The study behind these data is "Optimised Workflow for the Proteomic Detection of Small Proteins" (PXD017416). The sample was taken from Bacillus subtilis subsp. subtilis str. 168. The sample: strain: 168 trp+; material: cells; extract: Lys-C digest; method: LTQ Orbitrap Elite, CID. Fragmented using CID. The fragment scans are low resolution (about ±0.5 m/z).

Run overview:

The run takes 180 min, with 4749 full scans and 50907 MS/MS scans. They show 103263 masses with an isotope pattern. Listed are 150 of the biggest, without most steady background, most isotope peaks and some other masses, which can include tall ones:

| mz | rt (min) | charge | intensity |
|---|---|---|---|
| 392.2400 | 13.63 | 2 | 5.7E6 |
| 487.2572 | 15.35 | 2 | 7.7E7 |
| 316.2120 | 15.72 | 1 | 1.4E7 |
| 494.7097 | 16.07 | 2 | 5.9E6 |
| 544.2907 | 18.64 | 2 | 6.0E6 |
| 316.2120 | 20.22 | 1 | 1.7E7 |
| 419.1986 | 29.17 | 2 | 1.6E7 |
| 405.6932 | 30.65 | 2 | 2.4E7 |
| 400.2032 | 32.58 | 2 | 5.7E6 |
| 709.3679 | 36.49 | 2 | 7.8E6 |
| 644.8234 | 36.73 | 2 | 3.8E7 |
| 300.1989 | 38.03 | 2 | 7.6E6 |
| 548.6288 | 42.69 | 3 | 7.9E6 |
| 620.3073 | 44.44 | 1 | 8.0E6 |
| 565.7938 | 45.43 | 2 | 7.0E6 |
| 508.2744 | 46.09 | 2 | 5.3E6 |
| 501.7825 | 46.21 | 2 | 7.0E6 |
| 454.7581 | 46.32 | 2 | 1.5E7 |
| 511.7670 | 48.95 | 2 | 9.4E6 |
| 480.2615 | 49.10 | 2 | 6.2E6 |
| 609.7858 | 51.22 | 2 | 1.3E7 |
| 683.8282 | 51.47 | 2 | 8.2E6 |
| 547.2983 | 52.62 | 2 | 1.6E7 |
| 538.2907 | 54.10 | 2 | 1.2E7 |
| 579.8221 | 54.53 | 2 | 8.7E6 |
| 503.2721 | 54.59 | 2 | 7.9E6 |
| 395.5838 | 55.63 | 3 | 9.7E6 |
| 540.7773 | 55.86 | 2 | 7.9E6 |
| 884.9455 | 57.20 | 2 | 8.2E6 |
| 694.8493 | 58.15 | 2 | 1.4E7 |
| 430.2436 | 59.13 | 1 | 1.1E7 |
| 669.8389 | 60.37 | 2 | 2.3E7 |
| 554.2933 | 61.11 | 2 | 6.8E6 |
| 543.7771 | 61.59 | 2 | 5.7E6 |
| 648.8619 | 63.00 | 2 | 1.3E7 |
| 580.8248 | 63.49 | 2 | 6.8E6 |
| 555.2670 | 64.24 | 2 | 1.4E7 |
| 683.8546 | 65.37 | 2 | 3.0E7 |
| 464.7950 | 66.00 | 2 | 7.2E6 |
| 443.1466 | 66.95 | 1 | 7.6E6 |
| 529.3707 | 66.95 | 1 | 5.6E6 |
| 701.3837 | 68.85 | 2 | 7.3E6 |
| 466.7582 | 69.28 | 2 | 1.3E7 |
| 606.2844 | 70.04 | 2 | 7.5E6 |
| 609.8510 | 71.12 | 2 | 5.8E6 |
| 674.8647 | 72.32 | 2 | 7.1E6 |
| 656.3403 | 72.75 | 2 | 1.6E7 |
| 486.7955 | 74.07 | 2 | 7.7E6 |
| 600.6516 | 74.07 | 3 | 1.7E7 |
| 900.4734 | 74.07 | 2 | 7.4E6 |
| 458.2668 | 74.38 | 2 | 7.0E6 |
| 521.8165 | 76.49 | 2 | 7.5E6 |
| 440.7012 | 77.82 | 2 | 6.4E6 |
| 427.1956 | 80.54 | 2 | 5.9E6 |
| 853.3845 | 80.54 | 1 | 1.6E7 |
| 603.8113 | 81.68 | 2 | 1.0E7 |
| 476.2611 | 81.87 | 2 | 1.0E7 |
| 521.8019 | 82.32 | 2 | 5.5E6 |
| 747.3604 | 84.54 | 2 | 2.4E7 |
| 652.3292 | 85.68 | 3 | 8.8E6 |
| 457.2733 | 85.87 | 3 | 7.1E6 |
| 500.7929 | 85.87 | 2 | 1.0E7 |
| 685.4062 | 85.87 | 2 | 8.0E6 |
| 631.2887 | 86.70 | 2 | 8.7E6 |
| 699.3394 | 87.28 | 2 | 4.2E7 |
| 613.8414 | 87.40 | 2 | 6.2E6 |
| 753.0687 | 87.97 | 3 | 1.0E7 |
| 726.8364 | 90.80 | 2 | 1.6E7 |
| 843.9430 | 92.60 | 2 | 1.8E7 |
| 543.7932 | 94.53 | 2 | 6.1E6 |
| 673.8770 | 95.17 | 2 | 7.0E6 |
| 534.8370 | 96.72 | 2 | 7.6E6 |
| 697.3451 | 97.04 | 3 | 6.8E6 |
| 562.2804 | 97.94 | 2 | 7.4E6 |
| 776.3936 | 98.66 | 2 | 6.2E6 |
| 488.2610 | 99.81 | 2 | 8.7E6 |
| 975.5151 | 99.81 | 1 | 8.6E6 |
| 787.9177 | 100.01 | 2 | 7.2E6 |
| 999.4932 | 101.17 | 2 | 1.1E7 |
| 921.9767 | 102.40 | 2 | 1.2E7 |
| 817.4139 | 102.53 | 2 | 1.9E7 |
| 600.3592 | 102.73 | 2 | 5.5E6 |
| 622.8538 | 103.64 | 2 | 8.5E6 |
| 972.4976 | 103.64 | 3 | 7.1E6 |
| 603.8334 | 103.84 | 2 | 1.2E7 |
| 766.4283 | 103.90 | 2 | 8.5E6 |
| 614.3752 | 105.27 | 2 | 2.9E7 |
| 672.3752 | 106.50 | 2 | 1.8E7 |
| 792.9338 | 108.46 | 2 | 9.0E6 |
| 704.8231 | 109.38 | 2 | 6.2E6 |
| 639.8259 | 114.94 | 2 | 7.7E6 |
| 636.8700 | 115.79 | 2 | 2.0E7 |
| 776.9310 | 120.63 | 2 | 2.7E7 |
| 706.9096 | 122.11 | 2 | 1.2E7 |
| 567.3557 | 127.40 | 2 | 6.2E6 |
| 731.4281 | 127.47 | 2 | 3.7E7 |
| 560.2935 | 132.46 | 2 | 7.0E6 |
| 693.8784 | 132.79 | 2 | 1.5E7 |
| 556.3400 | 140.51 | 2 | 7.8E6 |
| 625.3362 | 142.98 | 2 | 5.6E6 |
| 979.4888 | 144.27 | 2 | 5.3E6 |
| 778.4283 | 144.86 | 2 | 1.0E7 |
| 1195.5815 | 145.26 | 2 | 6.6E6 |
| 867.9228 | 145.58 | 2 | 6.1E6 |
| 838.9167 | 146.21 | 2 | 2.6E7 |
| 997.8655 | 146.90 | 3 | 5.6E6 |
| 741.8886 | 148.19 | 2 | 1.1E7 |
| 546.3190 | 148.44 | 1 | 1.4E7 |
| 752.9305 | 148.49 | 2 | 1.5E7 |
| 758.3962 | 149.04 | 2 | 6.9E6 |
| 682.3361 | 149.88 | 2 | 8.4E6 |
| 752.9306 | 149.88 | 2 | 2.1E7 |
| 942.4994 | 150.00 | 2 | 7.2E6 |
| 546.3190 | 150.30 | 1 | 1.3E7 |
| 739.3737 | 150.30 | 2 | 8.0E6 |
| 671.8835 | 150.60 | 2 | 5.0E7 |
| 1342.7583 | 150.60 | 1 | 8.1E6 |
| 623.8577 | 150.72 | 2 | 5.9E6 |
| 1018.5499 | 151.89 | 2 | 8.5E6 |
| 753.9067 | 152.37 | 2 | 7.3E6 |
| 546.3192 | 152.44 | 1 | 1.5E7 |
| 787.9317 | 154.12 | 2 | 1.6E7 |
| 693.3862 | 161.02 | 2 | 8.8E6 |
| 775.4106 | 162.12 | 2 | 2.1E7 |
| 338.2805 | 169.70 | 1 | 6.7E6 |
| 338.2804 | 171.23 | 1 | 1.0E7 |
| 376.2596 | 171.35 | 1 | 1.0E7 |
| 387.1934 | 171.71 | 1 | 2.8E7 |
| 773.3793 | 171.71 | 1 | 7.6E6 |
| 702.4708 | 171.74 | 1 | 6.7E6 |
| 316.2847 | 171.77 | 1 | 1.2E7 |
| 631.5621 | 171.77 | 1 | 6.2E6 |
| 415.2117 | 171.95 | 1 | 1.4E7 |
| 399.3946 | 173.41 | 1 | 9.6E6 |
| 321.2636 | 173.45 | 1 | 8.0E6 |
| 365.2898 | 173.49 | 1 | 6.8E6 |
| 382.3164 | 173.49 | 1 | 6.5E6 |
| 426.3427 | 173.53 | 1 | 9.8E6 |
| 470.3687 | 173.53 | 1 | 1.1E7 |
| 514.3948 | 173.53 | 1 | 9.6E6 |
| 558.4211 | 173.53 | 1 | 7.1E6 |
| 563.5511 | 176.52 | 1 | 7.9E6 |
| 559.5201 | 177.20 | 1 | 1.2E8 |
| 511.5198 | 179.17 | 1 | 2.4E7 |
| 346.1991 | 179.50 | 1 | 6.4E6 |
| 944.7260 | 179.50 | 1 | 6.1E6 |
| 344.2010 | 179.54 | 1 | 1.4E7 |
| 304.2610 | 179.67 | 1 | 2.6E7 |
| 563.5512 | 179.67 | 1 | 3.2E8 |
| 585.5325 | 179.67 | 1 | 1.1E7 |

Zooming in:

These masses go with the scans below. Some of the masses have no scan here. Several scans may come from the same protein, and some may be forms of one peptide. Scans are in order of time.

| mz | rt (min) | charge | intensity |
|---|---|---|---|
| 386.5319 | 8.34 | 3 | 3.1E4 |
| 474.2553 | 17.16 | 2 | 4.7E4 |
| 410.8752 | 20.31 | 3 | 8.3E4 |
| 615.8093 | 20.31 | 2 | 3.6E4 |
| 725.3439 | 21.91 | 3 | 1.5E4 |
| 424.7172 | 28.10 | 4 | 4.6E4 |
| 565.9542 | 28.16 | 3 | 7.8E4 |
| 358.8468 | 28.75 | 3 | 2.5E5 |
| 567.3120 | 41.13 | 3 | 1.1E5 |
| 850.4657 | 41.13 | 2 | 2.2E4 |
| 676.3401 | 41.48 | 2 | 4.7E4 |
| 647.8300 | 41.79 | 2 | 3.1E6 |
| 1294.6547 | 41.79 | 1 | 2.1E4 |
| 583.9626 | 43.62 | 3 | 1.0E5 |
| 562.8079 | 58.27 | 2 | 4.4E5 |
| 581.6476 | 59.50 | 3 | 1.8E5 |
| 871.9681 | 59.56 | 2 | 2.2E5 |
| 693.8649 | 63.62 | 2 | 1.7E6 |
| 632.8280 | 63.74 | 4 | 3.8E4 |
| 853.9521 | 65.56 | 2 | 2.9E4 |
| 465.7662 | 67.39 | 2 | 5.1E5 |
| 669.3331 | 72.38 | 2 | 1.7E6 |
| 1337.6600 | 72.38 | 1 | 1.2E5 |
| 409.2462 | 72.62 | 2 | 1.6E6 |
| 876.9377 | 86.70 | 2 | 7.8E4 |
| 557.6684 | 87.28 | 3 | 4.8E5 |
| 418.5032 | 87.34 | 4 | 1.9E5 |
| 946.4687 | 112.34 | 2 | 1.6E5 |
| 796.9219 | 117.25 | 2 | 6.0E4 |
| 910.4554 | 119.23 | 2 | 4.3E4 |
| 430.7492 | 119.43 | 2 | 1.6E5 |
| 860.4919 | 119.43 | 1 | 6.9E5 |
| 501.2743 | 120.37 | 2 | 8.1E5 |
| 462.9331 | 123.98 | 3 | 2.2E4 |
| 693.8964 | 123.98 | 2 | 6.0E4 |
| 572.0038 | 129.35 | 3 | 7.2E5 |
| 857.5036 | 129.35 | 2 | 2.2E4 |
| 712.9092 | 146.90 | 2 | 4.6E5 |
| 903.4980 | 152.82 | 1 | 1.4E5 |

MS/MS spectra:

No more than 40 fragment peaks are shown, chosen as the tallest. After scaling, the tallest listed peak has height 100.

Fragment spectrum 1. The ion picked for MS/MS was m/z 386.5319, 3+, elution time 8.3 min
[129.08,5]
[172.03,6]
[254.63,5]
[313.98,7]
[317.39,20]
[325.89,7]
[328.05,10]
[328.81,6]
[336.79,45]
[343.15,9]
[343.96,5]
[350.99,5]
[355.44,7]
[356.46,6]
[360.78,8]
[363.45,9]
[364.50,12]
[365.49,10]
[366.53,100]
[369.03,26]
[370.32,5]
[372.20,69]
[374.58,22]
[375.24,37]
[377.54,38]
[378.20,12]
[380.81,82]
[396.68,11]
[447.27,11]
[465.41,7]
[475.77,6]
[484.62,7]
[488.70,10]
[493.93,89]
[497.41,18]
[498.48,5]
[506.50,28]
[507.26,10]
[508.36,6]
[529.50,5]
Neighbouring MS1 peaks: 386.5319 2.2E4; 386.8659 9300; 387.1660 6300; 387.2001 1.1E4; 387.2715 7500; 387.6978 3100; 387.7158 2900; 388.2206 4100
Assignment: (carb)-QGHRQPYTK (good)
Source protein: Large ribosomal subunit protein bL21 (rplU, P26908)
Interpreted peaks: y8++ (493.93), parent-H2O+++ (380.81), b8++ (506.50), b6++ (374.58), b8-H2O++ (497.41), y6++ (396.68), b5++ (325.89), y7++ (465.41), b1+ (172.03), y1-H2O+ (129.08), y4++ (254.63)

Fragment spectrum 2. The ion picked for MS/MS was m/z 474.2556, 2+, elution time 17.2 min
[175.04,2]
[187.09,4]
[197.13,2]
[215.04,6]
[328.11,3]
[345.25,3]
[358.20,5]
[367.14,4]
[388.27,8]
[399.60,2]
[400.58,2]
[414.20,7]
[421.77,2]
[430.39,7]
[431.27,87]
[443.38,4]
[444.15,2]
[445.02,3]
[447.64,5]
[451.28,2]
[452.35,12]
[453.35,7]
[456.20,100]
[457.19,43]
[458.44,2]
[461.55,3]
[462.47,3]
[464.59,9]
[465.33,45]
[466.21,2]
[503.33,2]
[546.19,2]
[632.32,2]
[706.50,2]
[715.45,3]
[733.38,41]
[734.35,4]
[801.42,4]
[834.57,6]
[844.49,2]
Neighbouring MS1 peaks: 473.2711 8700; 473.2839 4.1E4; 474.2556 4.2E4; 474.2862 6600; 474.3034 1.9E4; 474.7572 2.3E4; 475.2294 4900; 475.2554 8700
Assignment: LTTEQVEK (firm)
Source protein: Protein translocase subunit SecDF (secDF, O32047)
Interpreted peaks: parent-H2O++ (465.33), y6+ (733.38), y7+ (834.57), b2+ (215.04), a2+ (187.09), b7+ (801.42), y6+ isotope (734.35), y6-H2O+ (715.45), y5+ (632.32), y4+ (503.33), b2-H2O+ (197.13)

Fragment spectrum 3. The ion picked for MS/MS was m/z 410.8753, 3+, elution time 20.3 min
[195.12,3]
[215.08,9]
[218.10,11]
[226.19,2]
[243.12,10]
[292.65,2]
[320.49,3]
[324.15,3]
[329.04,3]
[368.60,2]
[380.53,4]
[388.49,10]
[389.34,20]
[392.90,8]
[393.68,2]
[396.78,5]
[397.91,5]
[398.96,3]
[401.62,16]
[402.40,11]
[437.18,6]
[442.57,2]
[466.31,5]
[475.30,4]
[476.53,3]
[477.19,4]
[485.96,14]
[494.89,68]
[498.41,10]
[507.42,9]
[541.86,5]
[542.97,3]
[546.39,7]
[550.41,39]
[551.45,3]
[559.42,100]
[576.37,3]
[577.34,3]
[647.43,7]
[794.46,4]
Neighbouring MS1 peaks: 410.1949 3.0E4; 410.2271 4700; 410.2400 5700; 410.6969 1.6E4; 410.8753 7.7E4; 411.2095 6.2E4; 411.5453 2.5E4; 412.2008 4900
Assignment: IEGHFTAQEAK (firm)
Source protein: Protein translocase subunit SecDF (secDF, O32047)
Interpreted peaks: y10++ (559.42), y9++ (494.89), y10-H2O++ (550.41), y9-H2O++ (485.96), y2+ (218.10), b2+ (243.12), b9-H2O++ (498.41), a2+ (215.08), b9++ (507.42), y6+ (647.43), y5+ (546.39), b4+ (437.18), y8++ (466.31), y7+ (794.46), y4+ (475.30), b5++ (292.65)

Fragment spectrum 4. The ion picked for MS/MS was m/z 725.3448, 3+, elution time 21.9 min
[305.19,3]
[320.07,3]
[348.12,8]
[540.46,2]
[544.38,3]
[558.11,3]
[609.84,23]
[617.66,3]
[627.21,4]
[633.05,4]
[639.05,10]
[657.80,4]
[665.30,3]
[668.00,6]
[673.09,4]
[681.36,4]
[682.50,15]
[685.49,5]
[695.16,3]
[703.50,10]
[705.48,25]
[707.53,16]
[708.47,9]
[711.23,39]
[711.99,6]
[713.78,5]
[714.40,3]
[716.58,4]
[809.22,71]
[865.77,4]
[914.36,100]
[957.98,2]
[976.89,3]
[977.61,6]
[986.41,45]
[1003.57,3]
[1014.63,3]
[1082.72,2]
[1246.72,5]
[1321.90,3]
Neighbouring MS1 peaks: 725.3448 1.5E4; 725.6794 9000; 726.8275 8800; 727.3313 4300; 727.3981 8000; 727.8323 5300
Assignment: (carb)-C(cam)GSPLPGQSGHQHAAQTGAAAK (tentative)
Source protein: Uncharacterized protein YvbI (yvbI, O32246), if the peptide is right
Interpreted peaks: y19++ (914.36), y17++ (809.22), y21++ (986.41), y19+++ (609.84), y20+++ (639.05), b3+ (348.12), y14++ (668.00), y21+++ (657.80), y18++ (865.77), b5+ (558.11), b21++ (1014.63), a3+ (320.07)

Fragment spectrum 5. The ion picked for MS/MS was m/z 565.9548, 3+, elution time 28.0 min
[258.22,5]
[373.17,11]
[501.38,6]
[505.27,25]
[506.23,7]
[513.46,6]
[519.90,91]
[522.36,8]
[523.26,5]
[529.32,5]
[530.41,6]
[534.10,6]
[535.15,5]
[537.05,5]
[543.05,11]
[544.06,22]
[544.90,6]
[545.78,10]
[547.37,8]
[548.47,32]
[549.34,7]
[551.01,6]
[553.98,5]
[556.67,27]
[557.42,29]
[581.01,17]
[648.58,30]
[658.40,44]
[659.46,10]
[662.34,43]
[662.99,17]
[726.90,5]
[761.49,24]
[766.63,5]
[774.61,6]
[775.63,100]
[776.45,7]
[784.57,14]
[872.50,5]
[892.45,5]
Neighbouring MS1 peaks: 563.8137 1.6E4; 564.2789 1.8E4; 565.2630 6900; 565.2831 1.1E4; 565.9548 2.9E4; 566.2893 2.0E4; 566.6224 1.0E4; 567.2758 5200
Assignment: SRTALEMRTNYPEK (good)
Source protein: Large ribosomal subunit protein uL13 (rplM, P70974)
Interpreted peaks: b13++ (775.63), y8++ (519.90), b6+ (658.40), b11++ (662.34), b10++ (581.01), y3+ (373.17), b6+ isotope (659.46), b5+ (529.32), y12++ (726.90), y2-H2O+ (258.22)

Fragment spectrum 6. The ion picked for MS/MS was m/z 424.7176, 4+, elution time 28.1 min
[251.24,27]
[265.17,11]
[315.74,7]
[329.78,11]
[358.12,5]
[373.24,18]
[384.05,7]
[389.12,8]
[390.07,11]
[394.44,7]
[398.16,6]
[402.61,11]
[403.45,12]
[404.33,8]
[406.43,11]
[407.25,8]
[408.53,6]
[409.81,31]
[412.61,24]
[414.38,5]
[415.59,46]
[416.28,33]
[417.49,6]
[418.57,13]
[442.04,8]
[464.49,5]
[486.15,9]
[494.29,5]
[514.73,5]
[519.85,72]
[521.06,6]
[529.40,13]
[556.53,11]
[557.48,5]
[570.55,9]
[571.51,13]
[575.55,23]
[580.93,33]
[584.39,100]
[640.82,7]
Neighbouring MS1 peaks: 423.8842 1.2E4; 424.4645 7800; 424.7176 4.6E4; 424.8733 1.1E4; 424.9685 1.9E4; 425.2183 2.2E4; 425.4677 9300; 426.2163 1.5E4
The same neutral mass as scan 5, at another charge and at about the same time. Shared peaks include that scan's b5+, b10++, y3+ and y8++.
Assignment: SRTALEMRTNYPEK (good)
Source protein: Large ribosomal subunit protein uL13 (rplM, P70974)
Interpreted peaks: y9++ (584.39), y8++ (519.85), b4+ (416.28), b10++ (580.93), y3+ (373.24), b5+ (529.40), b6++ (329.78), y9+++ (390.07), b5++ (265.17), y10++ (640.82)

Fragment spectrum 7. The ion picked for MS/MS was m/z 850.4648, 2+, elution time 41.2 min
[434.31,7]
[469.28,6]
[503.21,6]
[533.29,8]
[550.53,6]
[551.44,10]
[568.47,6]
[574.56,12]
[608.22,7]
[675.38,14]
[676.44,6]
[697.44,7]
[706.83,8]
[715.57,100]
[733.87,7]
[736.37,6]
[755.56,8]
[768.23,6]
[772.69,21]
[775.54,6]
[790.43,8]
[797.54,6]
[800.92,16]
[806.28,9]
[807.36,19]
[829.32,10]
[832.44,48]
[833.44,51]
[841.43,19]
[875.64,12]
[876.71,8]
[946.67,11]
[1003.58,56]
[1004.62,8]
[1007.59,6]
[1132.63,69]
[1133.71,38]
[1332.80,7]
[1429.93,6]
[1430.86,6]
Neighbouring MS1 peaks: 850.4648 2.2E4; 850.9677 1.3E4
Assignment: VGNPTVEGATVTAKVEK (firm)
Source protein: Large ribosomal subunit protein bL21 (rplU, P26908)
Interpreted peaks: y14++ (715.57), y11+ (1132.63), y10+ (1003.58), y11+ isotope (1133.71), y15++ (772.69), parent-H2O++ (841.43), b9-H2O+ (807.36), y16++ (800.92), y6+ (675.38), y8+ (875.64), y5+ (574.56), y9+ (946.67), b6-NH3+ (551.44), y10+ isotope (1004.62), y8+ isotope (876.71), b7+ (697.44), y13+ (1332.80), a9+ (797.54), b6+ (568.47), y4+ (503.21), b6-H2O+ (550.53), y14+ isotope (1430.86), b5+ (469.28), y6+ isotope (676.44), b8-H2O+ (736.37), b11-H2O+ (1007.59), y14+ (1429.93)

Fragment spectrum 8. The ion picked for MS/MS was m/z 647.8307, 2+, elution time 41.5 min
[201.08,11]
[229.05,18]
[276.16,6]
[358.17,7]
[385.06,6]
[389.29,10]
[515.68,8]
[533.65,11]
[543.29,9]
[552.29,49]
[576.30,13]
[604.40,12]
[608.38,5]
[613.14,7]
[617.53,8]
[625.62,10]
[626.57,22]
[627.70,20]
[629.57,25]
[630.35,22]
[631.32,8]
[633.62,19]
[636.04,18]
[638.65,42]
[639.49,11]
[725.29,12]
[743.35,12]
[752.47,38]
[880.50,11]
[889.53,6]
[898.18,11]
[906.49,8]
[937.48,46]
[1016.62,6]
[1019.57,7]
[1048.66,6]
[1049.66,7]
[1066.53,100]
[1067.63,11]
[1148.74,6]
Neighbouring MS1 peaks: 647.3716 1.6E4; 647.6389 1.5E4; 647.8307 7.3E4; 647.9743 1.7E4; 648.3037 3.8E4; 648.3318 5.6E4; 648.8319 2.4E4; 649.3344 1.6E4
Assignment: VEEGQTVYIEK (firm)
Source protein: Large ribosomal subunit protein bL21 (rplU, P26908)
Interpreted peaks: y9+ (1066.53), y4+ (552.29), y8+ (937.48), parent-H2O++ (638.65), y6+ (752.47), b2+ (229.05), b7+ (743.35), b7-H2O+ (725.29), y9++ (533.65), y9+ isotope (1067.63), y7+ (880.50), a2+ (201.08), y3+ (389.29), b5+ (543.29), b8+ (906.49), b3+ (358.17), b9+ (1019.57), b8-NH3+ (889.53), y9-H2O+ (1048.66), b10+ (1148.74), y2+ (276.16)

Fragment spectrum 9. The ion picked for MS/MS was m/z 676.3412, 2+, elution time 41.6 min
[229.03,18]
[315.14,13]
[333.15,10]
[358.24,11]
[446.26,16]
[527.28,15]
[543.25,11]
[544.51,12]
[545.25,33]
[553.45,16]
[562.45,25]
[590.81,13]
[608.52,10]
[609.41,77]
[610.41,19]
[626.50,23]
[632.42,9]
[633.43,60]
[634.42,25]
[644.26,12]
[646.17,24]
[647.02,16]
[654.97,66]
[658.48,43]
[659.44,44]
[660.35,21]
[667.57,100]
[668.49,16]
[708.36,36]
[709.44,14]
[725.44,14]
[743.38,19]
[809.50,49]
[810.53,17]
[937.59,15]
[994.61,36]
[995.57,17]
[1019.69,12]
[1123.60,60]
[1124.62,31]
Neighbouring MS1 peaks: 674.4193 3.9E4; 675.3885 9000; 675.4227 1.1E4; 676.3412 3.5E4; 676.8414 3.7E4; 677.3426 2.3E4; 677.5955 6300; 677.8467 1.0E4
Relative to scan 8, this peptide measures about 57.02 Da heavier. Shared peaks include scan 8's b2+, b3+, b5+ and b7+. Moved by the same mass: scan 8's y2+ to 333.15, y3+ to 446.26, y4+ to 609.41, y6+ to 809.50, y7+ to 937.59.
Assignment: VEEGQTVYIE(cam)K (fair) / VEEGQTVYIEK(cam) (speculative)
These differ only in where the modification sits.
Source protein: Large ribosomal subunit protein bL21 (rplU, P26908), if the peptide is right
Interpreted peaks, assuming the first: parent-H2O++ (667.57), y4+ (609.41), y9+ (1123.60), y6+ (809.50), y8+ (994.61), y5+ (708.36), y9+ isotope (1124.62), y9++ (562.45), y4+ isotope (610.41), b7+ (743.38), b2+ (229.03), y6+ isotope (810.53), y8+ isotope (995.57), y3+ (446.26), y9-H2O++ (553.45), y7+ (937.59), b7-H2O+ (725.44), y5+ isotope (709.44), y2-H2O+ (315.14), b6+ (644.26), b5+ (543.25), b3+ (358.24), y2+ (333.15)

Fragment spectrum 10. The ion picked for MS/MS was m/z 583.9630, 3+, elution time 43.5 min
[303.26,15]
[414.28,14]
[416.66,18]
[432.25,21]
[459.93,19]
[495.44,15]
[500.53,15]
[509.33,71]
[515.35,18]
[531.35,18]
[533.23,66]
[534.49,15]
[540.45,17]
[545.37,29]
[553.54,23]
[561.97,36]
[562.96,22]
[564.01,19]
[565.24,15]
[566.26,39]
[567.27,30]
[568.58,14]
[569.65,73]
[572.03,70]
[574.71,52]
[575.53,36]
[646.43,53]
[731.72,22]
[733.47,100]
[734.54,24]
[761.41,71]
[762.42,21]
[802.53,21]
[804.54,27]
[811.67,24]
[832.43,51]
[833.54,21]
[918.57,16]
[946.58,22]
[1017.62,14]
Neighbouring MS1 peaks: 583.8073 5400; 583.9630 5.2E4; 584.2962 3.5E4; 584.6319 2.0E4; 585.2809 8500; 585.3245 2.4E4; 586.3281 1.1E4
Assignment: (carb)-MRTTPMANASTIERK (good)
Source protein: Large ribosomal subunit protein uL13 (rplM, P70974)
Interpreted peaks: y6+ (733.47), b9++ (509.33), b6+ (761.41), b4+ (533.23), y5+ (646.43), b7+ (832.43), y4+ (545.37), y7+ (804.54), y6+ isotope (734.54), b8+ (946.58), b14++ (802.53), b6+ isotope (762.42), b7+ isotope (833.54), b3+ or y3+ (432.25), y8++ (459.93), b4-H2O+ (515.35), b7++ (416.66), y8+ (918.57), y9++ (495.44), y2+ (303.26), b9+ (1017.62), b3-H2O+ or y3-H2O+ (414.28)

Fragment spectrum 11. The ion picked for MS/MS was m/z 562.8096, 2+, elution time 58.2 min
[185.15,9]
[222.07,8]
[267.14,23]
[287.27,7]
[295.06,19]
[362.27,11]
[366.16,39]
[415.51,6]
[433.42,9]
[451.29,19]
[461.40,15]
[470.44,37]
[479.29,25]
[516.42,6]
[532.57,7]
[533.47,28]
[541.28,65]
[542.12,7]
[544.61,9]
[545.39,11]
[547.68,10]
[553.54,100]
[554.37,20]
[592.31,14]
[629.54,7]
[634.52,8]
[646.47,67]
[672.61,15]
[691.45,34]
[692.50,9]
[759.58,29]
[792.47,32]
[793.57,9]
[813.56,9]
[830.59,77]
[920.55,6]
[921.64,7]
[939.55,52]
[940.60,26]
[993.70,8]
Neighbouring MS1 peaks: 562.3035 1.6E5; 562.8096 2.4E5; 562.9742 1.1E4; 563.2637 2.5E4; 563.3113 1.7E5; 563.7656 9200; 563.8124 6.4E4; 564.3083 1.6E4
Assignment: MYAIIK(carb)TGGK (good)
Source protein: Large ribosomal subunit protein bL21 (rplU, P26908)
Interpreted peaks: parent-H2O++ (553.54), y8+ (830.59), y6+ (646.47), b3+ (366.16), y7+ (759.58), y5+ (533.47), b4+ (479.29), a2+ (267.14), b2+ (295.06), a4+ (451.29), b8++ or b4-H2O+ (461.40), b5+ (592.31), y4+ (362.27), y8-NH3+ (813.56), y9+ (993.70), b8+ (921.64), y6-NH3+ (629.54), y5-NH3+ (516.42)

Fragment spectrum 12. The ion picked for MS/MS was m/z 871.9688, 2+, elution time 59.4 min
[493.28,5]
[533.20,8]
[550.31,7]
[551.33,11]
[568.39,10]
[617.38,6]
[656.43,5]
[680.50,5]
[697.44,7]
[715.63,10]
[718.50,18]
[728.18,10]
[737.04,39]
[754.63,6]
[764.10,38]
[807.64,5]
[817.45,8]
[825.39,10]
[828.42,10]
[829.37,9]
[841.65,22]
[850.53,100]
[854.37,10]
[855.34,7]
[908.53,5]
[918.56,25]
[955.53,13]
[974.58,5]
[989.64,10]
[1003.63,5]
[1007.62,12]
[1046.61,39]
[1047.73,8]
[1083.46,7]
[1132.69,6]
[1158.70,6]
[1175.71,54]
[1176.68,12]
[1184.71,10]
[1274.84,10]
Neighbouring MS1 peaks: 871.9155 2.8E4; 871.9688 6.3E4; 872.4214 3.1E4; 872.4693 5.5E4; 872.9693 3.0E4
Compared with scan 7, the neutral mass is about 43.01 Da heavier. The peaks in common include scan 7's b6+ and b7+. Shifted by that mass: scan 7's y5+ to 617.38, y6+ to 718.50, y8+ to 918.56, y9+ to 989.64, y10+ to 1046.61.
Assignment: VGNPTVEGATVTAK(carb)VEK (good)
Source protein: Large ribosomal subunit protein bL21 (rplU, P26908)
Interpreted peaks: y11+ (1175.71), y10+ (1046.61), y14++ (737.04), y8+ (918.56), y6+ (718.50), b11-H2O+ (1007.62), y11+ isotope (1176.68), b6-NH3+ (551.33), y12+ (1274.84), y9+ (989.64), y14-H2O++ (728.18), b6+ (568.39), b9+ (825.39), y7+ (817.45), y10+ isotope (1047.73), b7+ (697.44), b6-H2O+ (550.31), b8+ (754.63), y11-NH3+ (1158.70), y5+ (617.38), b7-NH3+ (680.50), b10-H2O+ (908.53)

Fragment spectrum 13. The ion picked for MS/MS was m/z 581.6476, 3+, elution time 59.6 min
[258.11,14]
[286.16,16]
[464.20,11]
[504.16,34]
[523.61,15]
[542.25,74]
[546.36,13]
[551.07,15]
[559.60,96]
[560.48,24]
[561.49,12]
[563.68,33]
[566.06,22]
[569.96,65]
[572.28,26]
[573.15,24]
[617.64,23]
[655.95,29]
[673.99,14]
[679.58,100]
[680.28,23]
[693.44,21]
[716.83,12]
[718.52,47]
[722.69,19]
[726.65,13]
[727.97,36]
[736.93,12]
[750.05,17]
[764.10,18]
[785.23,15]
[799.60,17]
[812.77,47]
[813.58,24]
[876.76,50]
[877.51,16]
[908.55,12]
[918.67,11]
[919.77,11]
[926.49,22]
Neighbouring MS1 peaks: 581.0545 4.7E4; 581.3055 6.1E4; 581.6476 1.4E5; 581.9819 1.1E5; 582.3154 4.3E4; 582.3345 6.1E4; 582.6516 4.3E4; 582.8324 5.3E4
Assignment: VGNPTVEGATVTAK(carb)VEK (tentative)
Source protein: Large ribosomal subunit protein bL21 (rplU, P26908), if the peptide is right
Interpreted peaks: y6+ (718.52), b12++ (563.68), y5+ (617.64), b10+ (926.49), y4+ (546.36), y14++ (736.93), b10-H2O+ (908.55), b10++ (464.20), y8+ (918.67)

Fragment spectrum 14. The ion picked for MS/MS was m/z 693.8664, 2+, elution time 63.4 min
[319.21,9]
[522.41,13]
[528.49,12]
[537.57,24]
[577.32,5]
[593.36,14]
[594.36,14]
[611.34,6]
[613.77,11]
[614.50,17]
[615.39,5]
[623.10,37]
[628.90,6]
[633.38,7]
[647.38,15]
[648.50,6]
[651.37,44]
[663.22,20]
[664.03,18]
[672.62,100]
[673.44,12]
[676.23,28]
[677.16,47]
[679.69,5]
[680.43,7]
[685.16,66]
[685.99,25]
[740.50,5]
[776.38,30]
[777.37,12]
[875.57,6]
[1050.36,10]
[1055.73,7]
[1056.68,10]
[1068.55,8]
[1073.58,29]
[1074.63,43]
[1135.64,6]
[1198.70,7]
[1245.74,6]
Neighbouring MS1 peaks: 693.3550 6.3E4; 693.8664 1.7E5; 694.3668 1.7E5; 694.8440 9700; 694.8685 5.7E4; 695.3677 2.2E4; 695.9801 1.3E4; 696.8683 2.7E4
Assignment: (carb)-VGNPTVEGATVTAK (fair)
Source protein: Large ribosomal subunit protein bL21 (rplU, P26908), if the peptide is right
Interpreted peaks: parent-H2O++ (685.16), y13++ (623.10), y8+ (776.38), y11+ (1073.58), y11++ (537.57), y7+ (647.38), b6-NH3+ or y12++ (594.36), b6-H2O+ (593.36), y11-H2O++ (528.49), y8+ isotope (777.37), b11-H2O+ (1050.36), y11-NH3+ (1056.68), y3+ (319.21), b11+ (1068.55), y11-H2O+ (1055.73), y7+ isotope (648.50), b6+ (611.34), y9+ (875.57), b7+ (740.50)

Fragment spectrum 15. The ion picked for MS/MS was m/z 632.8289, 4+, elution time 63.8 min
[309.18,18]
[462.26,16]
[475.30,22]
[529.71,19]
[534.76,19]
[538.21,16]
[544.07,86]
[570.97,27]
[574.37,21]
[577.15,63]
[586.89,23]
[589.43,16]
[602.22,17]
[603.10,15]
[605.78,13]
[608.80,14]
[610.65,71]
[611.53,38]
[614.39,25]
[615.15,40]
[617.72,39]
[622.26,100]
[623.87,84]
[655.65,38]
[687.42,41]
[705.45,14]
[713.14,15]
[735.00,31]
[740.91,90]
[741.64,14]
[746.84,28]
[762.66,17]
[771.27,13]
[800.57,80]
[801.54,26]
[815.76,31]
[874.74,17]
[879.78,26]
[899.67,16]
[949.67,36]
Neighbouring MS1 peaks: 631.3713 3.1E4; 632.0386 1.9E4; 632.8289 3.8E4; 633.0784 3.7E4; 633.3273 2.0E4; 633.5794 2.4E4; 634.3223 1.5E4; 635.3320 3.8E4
Assignment: (carb)-HKPTYTPHVDTGDHVIIINAEK (speculative) / HK(carb)PTYTPHVDTGDHVIIINAEK (speculative)
These differ only in where the modification sits.
Source protein: Large ribosomal subunit protein uL13 (rplM, P70974), if the peptide is right
Interpreted peaks, assuming the first: y20+++ (740.91), b14+++ (544.07), y7+ (800.57), b10++ (610.65), b15+++ (577.15), y6+ (687.42), y12++ (655.65), b14++ (815.76), b13++ (746.84), y16++ (879.78), y7+ isotope (801.54), y16+++ (586.89), y5+ (574.37), b2+ (309.18), y14++ (762.66), y8+ (899.67), y13++ (713.14), b6+ (771.27)

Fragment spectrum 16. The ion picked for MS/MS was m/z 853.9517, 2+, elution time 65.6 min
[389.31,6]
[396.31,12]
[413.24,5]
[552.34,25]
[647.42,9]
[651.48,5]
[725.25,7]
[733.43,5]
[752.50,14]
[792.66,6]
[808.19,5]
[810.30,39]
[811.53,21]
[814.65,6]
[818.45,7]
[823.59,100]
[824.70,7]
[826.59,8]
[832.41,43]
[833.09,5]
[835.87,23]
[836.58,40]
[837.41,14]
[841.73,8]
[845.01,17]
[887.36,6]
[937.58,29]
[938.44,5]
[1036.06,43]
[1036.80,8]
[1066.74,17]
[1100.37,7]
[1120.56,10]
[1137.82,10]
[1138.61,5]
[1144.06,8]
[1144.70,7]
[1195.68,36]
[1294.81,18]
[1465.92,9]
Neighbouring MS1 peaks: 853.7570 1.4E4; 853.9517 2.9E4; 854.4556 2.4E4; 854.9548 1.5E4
Assignment: no peptide assigned

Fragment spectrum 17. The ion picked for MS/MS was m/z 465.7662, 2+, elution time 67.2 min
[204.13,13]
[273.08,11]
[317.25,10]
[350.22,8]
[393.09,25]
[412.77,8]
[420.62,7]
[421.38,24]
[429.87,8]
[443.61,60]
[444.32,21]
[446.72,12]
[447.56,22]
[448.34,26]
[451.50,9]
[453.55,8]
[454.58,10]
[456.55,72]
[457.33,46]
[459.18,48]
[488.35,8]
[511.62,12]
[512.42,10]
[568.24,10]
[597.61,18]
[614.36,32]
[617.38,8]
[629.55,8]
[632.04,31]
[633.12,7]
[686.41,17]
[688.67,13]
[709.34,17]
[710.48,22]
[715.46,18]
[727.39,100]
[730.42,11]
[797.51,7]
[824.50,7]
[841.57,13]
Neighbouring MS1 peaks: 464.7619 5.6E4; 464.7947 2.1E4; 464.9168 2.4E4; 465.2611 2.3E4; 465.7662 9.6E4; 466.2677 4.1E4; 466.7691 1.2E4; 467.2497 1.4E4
Assignment: VTIEK(carb)INA (good)
Source protein: Large ribosomal subunit protein bL21 (rplU, P26908)
Interpreted peaks: b6+ (727.39), parent-H2O++ (456.55), b5+ (614.36), b7++ (421.38), b6-NH3+ (710.48), y2+ (204.13), b7+ (841.57), y6+ (730.42), y3+ (317.25), y5+ (617.38), y4+ (488.35), b7-NH3+ (824.50)

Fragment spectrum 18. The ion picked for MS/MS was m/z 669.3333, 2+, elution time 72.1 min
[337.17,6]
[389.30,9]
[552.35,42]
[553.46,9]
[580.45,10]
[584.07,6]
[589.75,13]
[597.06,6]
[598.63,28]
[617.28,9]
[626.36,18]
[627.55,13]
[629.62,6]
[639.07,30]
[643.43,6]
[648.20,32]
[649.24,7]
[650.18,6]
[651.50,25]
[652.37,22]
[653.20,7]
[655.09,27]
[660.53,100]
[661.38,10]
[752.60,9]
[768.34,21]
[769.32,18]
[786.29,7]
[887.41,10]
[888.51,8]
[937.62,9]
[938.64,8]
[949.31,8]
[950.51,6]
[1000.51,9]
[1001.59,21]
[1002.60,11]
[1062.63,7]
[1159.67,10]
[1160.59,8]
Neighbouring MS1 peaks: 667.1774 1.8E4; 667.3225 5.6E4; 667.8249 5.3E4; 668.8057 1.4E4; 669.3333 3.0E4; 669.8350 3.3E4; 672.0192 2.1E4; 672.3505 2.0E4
Compared with scan 8, the neutral mass is about 43.01 Da heavier. Shared peaks include scan 8's y3+, y4+, y6+ and y8+. Shifted by that mass: scan 8's b9+ to 1062.63.
Assignment: (carb)-VEEGQTVYIEK (good)
Source protein: Large ribosomal subunit protein bL21 (rplU, P26908)
Interpreted peaks: parent-H2O++ (660.53), y4+ (552.35), y10++ (598.63), y5+ (651.50), y4+ isotope (553.46), y8+ (937.62), y3+ (389.30), y6+ (752.60), b9+ (1062.63)

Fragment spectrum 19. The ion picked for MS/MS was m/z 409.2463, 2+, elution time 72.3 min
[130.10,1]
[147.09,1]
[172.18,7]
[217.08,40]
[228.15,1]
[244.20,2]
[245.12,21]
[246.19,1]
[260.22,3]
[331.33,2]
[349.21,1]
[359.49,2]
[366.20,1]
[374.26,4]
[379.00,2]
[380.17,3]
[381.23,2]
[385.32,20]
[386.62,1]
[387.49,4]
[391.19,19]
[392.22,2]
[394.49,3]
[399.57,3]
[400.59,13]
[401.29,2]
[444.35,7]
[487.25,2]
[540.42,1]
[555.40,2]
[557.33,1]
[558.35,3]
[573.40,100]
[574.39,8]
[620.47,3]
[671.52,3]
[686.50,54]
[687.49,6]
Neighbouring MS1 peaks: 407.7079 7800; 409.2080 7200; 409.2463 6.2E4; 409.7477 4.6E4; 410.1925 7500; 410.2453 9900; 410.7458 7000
Assignment: MLELAIK (firm)
Source protein: Large ribosomal subunit protein uL13 (rplM, P70974)
Interpreted peaks: y5+ (573.40), y6+ (686.50), a2+ (217.08), b2+ (245.12), parent-H2O++ (400.59), y5+ isotope (574.39), y4+ (444.35), y6+ isotope (687.49), b3+ (374.26), b6+ (671.52), y2+ (260.22), b5+ (558.35), y3+ (331.33)

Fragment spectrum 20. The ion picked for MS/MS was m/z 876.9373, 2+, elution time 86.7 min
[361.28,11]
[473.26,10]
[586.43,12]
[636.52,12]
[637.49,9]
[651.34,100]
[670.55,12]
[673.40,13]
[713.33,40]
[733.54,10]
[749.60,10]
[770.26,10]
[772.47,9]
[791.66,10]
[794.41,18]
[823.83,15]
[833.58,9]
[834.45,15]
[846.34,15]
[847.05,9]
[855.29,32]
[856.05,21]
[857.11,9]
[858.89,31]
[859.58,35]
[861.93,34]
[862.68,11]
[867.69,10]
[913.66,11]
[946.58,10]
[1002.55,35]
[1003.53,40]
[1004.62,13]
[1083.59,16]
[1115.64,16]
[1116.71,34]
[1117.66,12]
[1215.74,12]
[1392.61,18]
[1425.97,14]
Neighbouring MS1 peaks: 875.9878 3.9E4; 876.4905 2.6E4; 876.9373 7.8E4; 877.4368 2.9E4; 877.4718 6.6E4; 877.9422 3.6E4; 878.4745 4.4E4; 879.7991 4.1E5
Assignment: (carb)-QTYDSTTNEPIVTIK (tentative)
Source protein: Protein translocase subunit SecDF (secDF, O32047), if the peptide is right
Interpreted peaks: b12+ (1392.61), b9+ (1083.59), y10+ (1115.64), y6+ (670.55), y8+ (913.66), y3+ (361.28), y14++ (791.66)

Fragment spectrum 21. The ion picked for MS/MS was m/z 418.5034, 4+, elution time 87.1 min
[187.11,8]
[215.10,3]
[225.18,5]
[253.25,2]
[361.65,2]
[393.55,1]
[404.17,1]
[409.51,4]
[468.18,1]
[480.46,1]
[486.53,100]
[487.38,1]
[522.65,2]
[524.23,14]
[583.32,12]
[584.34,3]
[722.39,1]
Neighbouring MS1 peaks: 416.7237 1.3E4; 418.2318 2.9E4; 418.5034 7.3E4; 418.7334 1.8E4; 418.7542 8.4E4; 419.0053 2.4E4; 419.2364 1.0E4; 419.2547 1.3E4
Assignment: TLGRLSSEVAAILRGK (tentative)
Source protein: Large ribosomal subunit protein uL13 (rplM, P70974), if the peptide is right
Interpreted peaks: y14+++ (486.53), y15+++ or b5-NH3+ (524.23), a2+ or y2-NH3+ (187.11), b2+ (215.10), y10++ (522.65)

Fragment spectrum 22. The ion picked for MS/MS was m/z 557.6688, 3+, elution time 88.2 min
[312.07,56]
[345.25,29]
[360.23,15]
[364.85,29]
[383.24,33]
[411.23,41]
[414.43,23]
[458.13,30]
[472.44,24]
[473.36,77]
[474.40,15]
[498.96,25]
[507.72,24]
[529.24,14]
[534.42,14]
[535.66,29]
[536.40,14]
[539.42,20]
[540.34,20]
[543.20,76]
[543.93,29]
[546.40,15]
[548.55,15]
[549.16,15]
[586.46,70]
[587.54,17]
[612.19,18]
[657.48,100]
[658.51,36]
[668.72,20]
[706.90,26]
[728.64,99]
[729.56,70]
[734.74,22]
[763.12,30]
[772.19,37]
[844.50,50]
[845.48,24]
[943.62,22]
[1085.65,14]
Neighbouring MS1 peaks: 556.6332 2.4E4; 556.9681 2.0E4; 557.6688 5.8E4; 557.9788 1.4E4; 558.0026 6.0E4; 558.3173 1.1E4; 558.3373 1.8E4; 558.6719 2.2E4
Assignment: TLGRLSSEVAAILRGK (firm)
Source protein: Large ribosomal subunit protein uL13 (rplM, P70974)
Interpreted peaks: y6+ (657.48), y7+ (728.64), y4+ (473.36), b11++ (543.20), y5+ (586.46), b8+ (844.50), b4-NH3+ (411.23), y6+ isotope (658.51), b15++ (763.12), y7++ (364.85), b10-H2O++ (498.96), b8+ isotope (845.48), b10++ (507.72), b9++ (472.44), y8++ (414.43), b9+ (943.62), b14++ (734.74), y5+ isotope (587.54), y3+ (360.23), y4+ isotope (474.40), b11-H2O++ (534.42), b11+ (1085.65)

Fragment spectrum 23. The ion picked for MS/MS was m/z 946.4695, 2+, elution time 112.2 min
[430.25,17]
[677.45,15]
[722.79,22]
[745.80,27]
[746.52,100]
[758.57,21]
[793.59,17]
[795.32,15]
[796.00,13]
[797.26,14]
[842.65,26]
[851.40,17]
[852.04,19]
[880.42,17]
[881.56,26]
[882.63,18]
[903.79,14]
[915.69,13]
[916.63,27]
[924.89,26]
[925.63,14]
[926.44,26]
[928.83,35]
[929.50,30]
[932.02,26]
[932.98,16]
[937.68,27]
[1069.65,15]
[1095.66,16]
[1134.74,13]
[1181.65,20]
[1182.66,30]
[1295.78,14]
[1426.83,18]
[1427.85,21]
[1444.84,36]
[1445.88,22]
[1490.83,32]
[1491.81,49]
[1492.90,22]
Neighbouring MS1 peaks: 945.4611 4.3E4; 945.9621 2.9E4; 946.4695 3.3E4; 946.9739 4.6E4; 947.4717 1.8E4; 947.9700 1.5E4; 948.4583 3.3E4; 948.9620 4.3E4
Assignment: (carb)-FVSAPNVSQELNTTDVK (speculative)
Source protein: Protein translocase subunit SecDF (secDF, O32047), if the peptide is right
Interpreted peaks: y13+ (1444.84), parent-H2O++ (937.68), y16-H2O++ (842.65), y13++ (722.79), y13+ isotope (1445.88), b7+ or y14++ (758.57), b4-H2O+ (430.25), y16++ (851.40), y6+ (677.45), y10+ (1134.74)

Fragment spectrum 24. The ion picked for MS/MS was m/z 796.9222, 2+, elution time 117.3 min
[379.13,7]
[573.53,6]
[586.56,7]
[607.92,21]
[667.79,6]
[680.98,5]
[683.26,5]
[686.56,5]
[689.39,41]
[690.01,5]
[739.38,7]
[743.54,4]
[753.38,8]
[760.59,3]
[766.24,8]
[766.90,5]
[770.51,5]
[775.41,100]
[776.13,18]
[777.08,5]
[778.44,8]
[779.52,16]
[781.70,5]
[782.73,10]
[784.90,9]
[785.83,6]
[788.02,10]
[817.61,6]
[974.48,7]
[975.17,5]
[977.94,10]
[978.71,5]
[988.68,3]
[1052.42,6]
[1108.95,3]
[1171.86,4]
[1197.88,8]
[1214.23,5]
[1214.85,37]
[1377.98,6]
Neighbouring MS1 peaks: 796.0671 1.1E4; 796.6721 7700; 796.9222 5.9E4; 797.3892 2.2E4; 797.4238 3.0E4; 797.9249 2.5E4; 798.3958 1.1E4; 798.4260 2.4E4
Assignment: TNYPEK(carb)MLELAIK (good)
Source protein: Large ribosomal subunit protein uL13 (rplM, P70974)
Interpreted peaks: y11++ (689.39), y10+ (1214.85), y10++ (607.92), parent-H2O++ (788.02), y10-NH3+ (1197.88), b3+ (379.13), y5+ (573.53), y7+ (817.61), y11+ (1377.98), y6+ (686.56), y8+ (988.68)

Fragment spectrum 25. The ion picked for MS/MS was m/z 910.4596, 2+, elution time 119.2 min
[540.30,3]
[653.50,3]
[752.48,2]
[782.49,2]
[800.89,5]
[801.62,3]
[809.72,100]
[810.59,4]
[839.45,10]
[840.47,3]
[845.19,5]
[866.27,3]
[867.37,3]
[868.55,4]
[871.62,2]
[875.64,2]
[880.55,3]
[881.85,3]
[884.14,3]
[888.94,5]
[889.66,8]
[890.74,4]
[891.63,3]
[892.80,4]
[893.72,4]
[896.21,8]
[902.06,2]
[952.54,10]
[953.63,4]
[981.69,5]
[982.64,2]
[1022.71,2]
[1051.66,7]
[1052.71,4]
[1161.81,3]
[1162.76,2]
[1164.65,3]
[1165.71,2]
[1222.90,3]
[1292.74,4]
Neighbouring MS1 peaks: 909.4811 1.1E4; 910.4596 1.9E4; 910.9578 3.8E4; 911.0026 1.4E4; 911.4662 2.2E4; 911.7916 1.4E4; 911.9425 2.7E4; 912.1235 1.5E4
Assignment: MAPNNQLVIWLDYDK (firm)
Source protein: Protein translocase subunit SecDF (secDF, O32047)
Interpreted peaks: y13++ (809.72), y7+ (952.54), y6+ (839.45), y8+ (1051.66), b9+ (981.69), y14++ (845.19), y8+ isotope (1052.71), b8+ (868.55), y10+ (1292.74), y5+ (653.50), y4+ (540.30), y9+ (1164.65), b9+ isotope (982.64), b7-NH3+ (752.48)

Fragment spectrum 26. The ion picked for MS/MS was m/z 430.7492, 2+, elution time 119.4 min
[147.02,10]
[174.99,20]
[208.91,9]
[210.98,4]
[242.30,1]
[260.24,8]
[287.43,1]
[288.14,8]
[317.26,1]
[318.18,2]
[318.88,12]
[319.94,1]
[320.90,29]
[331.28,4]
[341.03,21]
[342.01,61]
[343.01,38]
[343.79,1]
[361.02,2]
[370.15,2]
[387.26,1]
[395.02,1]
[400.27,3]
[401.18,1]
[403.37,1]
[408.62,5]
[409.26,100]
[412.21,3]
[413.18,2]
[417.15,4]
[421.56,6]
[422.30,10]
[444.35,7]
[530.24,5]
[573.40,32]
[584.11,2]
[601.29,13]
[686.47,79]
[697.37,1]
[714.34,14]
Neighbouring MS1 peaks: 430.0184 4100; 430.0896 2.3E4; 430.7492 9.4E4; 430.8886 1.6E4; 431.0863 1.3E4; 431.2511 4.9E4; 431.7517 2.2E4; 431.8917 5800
Compared with scan 19, this peptide measures about 43.01 Da heavier. Recurring here: that scan's y3+, y4+, y5+ and y6+. Moved by the same mass: that scan's b2+ to 288.14, b3+ to 417.15, b5+ to 601.29, b6+ to 714.34.
Assignment: (carb)-MLELAIK (good)
Source protein: Large ribosomal subunit protein uL13 (rplM, P70974)
Interpreted peaks: y6+ (686.47), y5+ (573.40), b1+ (174.99), b6+ (714.34), b5+ (601.29), a1+ or y1+ (147.02), b2+ (288.14), y4+ (444.35), b4+ (530.24), y3+ (331.28), b3+ (417.15)

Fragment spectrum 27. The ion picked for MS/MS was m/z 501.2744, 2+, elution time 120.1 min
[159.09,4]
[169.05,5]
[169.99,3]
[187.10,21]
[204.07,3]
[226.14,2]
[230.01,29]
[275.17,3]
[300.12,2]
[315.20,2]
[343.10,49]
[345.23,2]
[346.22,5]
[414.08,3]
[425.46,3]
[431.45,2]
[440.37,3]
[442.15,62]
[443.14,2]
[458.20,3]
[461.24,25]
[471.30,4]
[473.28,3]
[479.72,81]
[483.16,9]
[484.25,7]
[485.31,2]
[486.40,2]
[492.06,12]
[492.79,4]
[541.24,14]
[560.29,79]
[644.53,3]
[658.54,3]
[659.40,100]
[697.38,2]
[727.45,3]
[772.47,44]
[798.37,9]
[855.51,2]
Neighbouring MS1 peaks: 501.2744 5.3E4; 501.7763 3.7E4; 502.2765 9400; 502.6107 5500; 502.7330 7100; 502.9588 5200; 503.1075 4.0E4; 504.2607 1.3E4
Assignment: (carb)-WLVVDAAGK (good)
Source protein: Large ribosomal subunit protein uL13 (rplM, P70974)
Interpreted peaks: y7+ (659.40), y6+ (560.29), b3+ (442.15), b2+ (343.10), y8+ (772.47), b1+ (230.01), y5+ (461.24), y2-NH3+ (187.10), b4+ (541.24), parent-H2O++ (492.06), b7+ (798.37), y4+ (346.22), W immonium (159.09), y3+ (275.17), b6+ (727.45), y2+ (204.07), b8+ (855.51), a2+ (315.20)

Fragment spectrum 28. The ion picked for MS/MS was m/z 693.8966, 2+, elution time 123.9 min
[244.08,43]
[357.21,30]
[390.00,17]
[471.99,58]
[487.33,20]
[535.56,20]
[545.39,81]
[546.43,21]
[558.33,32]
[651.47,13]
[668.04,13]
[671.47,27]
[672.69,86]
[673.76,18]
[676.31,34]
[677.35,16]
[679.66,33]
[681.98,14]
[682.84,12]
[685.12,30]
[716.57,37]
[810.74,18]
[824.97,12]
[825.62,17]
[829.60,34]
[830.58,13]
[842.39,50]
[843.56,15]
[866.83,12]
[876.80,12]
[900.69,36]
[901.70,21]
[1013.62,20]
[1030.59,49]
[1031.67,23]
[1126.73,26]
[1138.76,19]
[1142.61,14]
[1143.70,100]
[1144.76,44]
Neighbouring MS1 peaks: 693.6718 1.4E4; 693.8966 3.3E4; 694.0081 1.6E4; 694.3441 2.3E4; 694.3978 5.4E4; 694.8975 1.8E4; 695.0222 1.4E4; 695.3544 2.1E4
Against scan 19, this peptide measures about 569.30 Da heavier. Shared peaks include that scan's b5+ and b6+. Moved by the same mass: that scan's y2+ to 829.60 (y7+ here), y3+ to 900.69 (y8+ here), y5+ to 1142.61 (y10+ here).
Assignment: MLELAIK(carb)GMLPK (good)
Source protein: Large ribosomal subunit protein uL13 (rplM, P70974)
Interpreted peaks: b10+ (1143.70), y5+ (545.39), b9+ (1030.59), b10+ isotope (1144.76), y2+ (244.08), y6+ (716.57), y8+ (900.69), y7+ (829.60), b5+ (558.33), parent-H2O++ (685.12), y3+ or b3-NH3+ (357.21), b6+ (671.47), b10-NH3+ (1126.73), b9+ isotope (1031.67), y5+ isotope (546.43), y8+ isotope (901.70), b4+ (487.33), y9+ or b9-NH3+ (1013.62), b7-NH3+ (825.62), y10+ (1142.61), y7+ isotope (830.58)

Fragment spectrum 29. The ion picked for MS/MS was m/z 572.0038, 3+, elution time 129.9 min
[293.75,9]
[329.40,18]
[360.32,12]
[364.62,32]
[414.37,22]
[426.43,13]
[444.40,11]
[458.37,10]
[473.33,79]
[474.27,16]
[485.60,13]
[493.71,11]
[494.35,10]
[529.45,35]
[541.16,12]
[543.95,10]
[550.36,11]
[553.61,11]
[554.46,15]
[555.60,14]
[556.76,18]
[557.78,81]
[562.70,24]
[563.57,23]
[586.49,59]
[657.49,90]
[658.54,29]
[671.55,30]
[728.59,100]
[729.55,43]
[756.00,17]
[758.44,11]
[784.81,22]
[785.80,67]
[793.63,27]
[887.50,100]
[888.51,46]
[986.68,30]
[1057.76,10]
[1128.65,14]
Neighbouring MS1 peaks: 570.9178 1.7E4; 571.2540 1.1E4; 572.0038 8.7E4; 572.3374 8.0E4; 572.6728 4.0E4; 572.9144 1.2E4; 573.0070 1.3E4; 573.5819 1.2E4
Against scan 22, the neutral mass is about 43.00 Da heavier. Recurring here: scan 22's y3+, y4+, y5+, y6+, y7+ and y8++. Moved by the same mass, divided by the ion's charge: that scan's b8+ to 887.50, b9+ to 986.68, b9++ to 493.71, b10++ to 529.45, b11+ to 1128.65.
Assignment: (carb)-TLGRLSSEVAAILRGK (good)
Source protein: Large ribosomal subunit protein uL13 (rplM, P70974)
Interpreted peaks: y7+ (728.59), b8+ (887.50), y6+ (657.49), y4+ (473.33), y15++ (785.80), y5+ (586.49), b8+ isotope (888.51), y7+ isotope (729.55), b10++ (529.45), b9+ (986.68), b6+ (671.55), y6+ isotope (658.54), y8++ (414.37), b15++ (784.81), y6++ (329.40), b14++ (756.00), y4+ isotope (474.27), b11+ (1128.65), y3+ (360.32), b9++ (493.71), b7+ (758.44), b8++ (444.40), b10+ (1057.76), y5++ (293.75)

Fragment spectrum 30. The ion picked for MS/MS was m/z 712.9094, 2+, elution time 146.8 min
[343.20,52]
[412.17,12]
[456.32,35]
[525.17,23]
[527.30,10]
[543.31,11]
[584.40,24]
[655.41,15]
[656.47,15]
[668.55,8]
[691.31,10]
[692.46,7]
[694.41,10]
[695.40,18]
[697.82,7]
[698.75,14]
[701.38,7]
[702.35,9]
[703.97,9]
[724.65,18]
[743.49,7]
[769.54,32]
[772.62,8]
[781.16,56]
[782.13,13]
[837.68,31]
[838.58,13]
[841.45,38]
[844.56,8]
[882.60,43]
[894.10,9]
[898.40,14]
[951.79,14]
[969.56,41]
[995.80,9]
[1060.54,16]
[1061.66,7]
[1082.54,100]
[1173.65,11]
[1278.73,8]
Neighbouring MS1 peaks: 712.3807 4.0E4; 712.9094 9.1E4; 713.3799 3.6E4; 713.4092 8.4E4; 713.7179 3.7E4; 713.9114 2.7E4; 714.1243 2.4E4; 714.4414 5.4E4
Assignment: (carb)-DLASILNAGALPVK (fair)
Source protein: Protein translocase subunit SecDF (secDF, O32047), if the peptide is right
Interpreted peaks: y11+ or b11+ (1082.54), b3+ or y3+ (343.20), y9+ (882.60), b10+ (969.56), b8+ (841.45), y4+ (456.32), y8+ (769.54), y6+ (584.40), b5-H2O+ (525.17), b6+ (656.47), y7+ (655.41), b9+ (898.40), b4-H2O+ (412.17), b5+ (543.31), y5+ (527.30), y10+ (995.80), parent-H2O++ (703.97), b13+ (1278.73)

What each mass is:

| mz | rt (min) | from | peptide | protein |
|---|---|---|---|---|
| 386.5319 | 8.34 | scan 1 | (carb)-QGHRQPYTK | rplU |
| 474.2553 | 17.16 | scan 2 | LTTEQVEK | secDF |
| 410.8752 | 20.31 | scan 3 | IEGHFTAQEAK | secDF |
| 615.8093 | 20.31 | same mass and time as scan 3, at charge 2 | IEGHFTAQEAK | secDF |
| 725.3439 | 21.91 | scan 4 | (carb)-C(cam)GSPLPGQSGHQHAAQTGAAAK (only a guess) | yvbI, if the peptide is right |
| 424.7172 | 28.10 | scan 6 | SRTALEMRTNYPEK | rplM |
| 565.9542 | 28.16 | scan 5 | SRTALEMRTNYPEK | rplM |
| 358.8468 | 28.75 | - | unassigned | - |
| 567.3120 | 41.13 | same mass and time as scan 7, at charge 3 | VGNPTVEGATVTAKVEK | rplU |
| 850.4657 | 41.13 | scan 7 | VGNPTVEGATVTAKVEK | rplU |
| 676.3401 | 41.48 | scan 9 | VEEGQTVYIE(cam)K (uncertain) | rplU, if the peptide is right |
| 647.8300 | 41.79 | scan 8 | VEEGQTVYIEK | rplU |
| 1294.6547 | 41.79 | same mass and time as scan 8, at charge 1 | VEEGQTVYIEK | rplU |
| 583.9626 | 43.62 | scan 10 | (carb)-MRTTPMANASTIERK | rplM |
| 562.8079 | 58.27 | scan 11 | MYAIIK(carb)TGGK | rplU |
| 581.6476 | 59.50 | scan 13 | VGNPTVEGATVTAK(carb)VEK (only a guess) | rplU, if the peptide is right |
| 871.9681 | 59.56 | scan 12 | VGNPTVEGATVTAK(carb)VEK | rplU |
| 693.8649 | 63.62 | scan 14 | (carb)-VGNPTVEGATVTAK (uncertain) | rplU, if the peptide is right |
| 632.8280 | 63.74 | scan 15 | (carb)-HKPTYTPHVDTGDHVIIINAEK (only a guess) | rplM, if the peptide is right |
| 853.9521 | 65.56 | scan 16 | unassigned | - |
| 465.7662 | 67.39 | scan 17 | VTIEK(carb)INA | rplU |
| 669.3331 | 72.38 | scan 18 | (carb)-VEEGQTVYIEK | rplU |
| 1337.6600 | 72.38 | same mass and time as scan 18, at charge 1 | (carb)-VEEGQTVYIEK | rplU |
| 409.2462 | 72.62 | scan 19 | MLELAIK | rplM |
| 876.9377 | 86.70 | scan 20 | (carb)-QTYDSTTNEPIVTIK (only a guess) | secDF, if the peptide is right |
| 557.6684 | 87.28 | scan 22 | TLGRLSSEVAAILRGK | rplM |
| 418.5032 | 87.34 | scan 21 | TLGRLSSEVAAILRGK (uncertain) | rplM, if the peptide is right |
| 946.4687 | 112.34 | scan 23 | (carb)-FVSAPNVSQELNTTDVK (only a guess) | secDF, if the peptide is right |
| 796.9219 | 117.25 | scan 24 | TNYPEK(carb)MLELAIK | rplM |
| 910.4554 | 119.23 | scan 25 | MAPNNQLVIWLDYDK | secDF |
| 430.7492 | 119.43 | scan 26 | (carb)-MLELAIK | rplM |
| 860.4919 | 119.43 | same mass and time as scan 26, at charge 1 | (carb)-MLELAIK | rplM |
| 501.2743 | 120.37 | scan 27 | (carb)-WLVVDAAGK | rplM |
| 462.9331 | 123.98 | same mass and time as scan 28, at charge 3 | MLELAIK(carb)GMLPK | rplM |
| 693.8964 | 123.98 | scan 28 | MLELAIK(carb)GMLPK | rplM |
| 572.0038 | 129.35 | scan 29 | (carb)-TLGRLSSEVAAILRGK | rplM |
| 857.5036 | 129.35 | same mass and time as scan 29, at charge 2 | (carb)-TLGRLSSEVAAILRGK | rplM |
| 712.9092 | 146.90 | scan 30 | (carb)-DLASILNAGALPVK (uncertain) | secDF, if the peptide is right |
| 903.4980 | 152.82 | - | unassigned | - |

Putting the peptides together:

- Scans 1, 7, 8, 11, 12, 17 and 18: 5 peptides of Large ribosomal subunit protein bL21 (rplU, P26908). These scans cover residues 1-10, 14-24, 48-64 and 86-102 of its 102 residues. Scans 9, 13 and 14 may belong here too.
- Scans 2, 3 and 25: 3 peptides of Protein translocase subunit SecDF (secDF, O32047). These scans cover residues 167-181, 213-223 and 496-503 of its 737 residues. Scans 20, 23 and 30 may belong here too.
- Scans 5, 6, 10, 19, 22, 24, 26, 27, 28 and 29: 7 peptides of Large ribosomal subunit protein uL13 (rplM, P70974). These scans cover residues 1-40 and 87-112 of its 145 residues. Scans 15 and 21 may belong here too.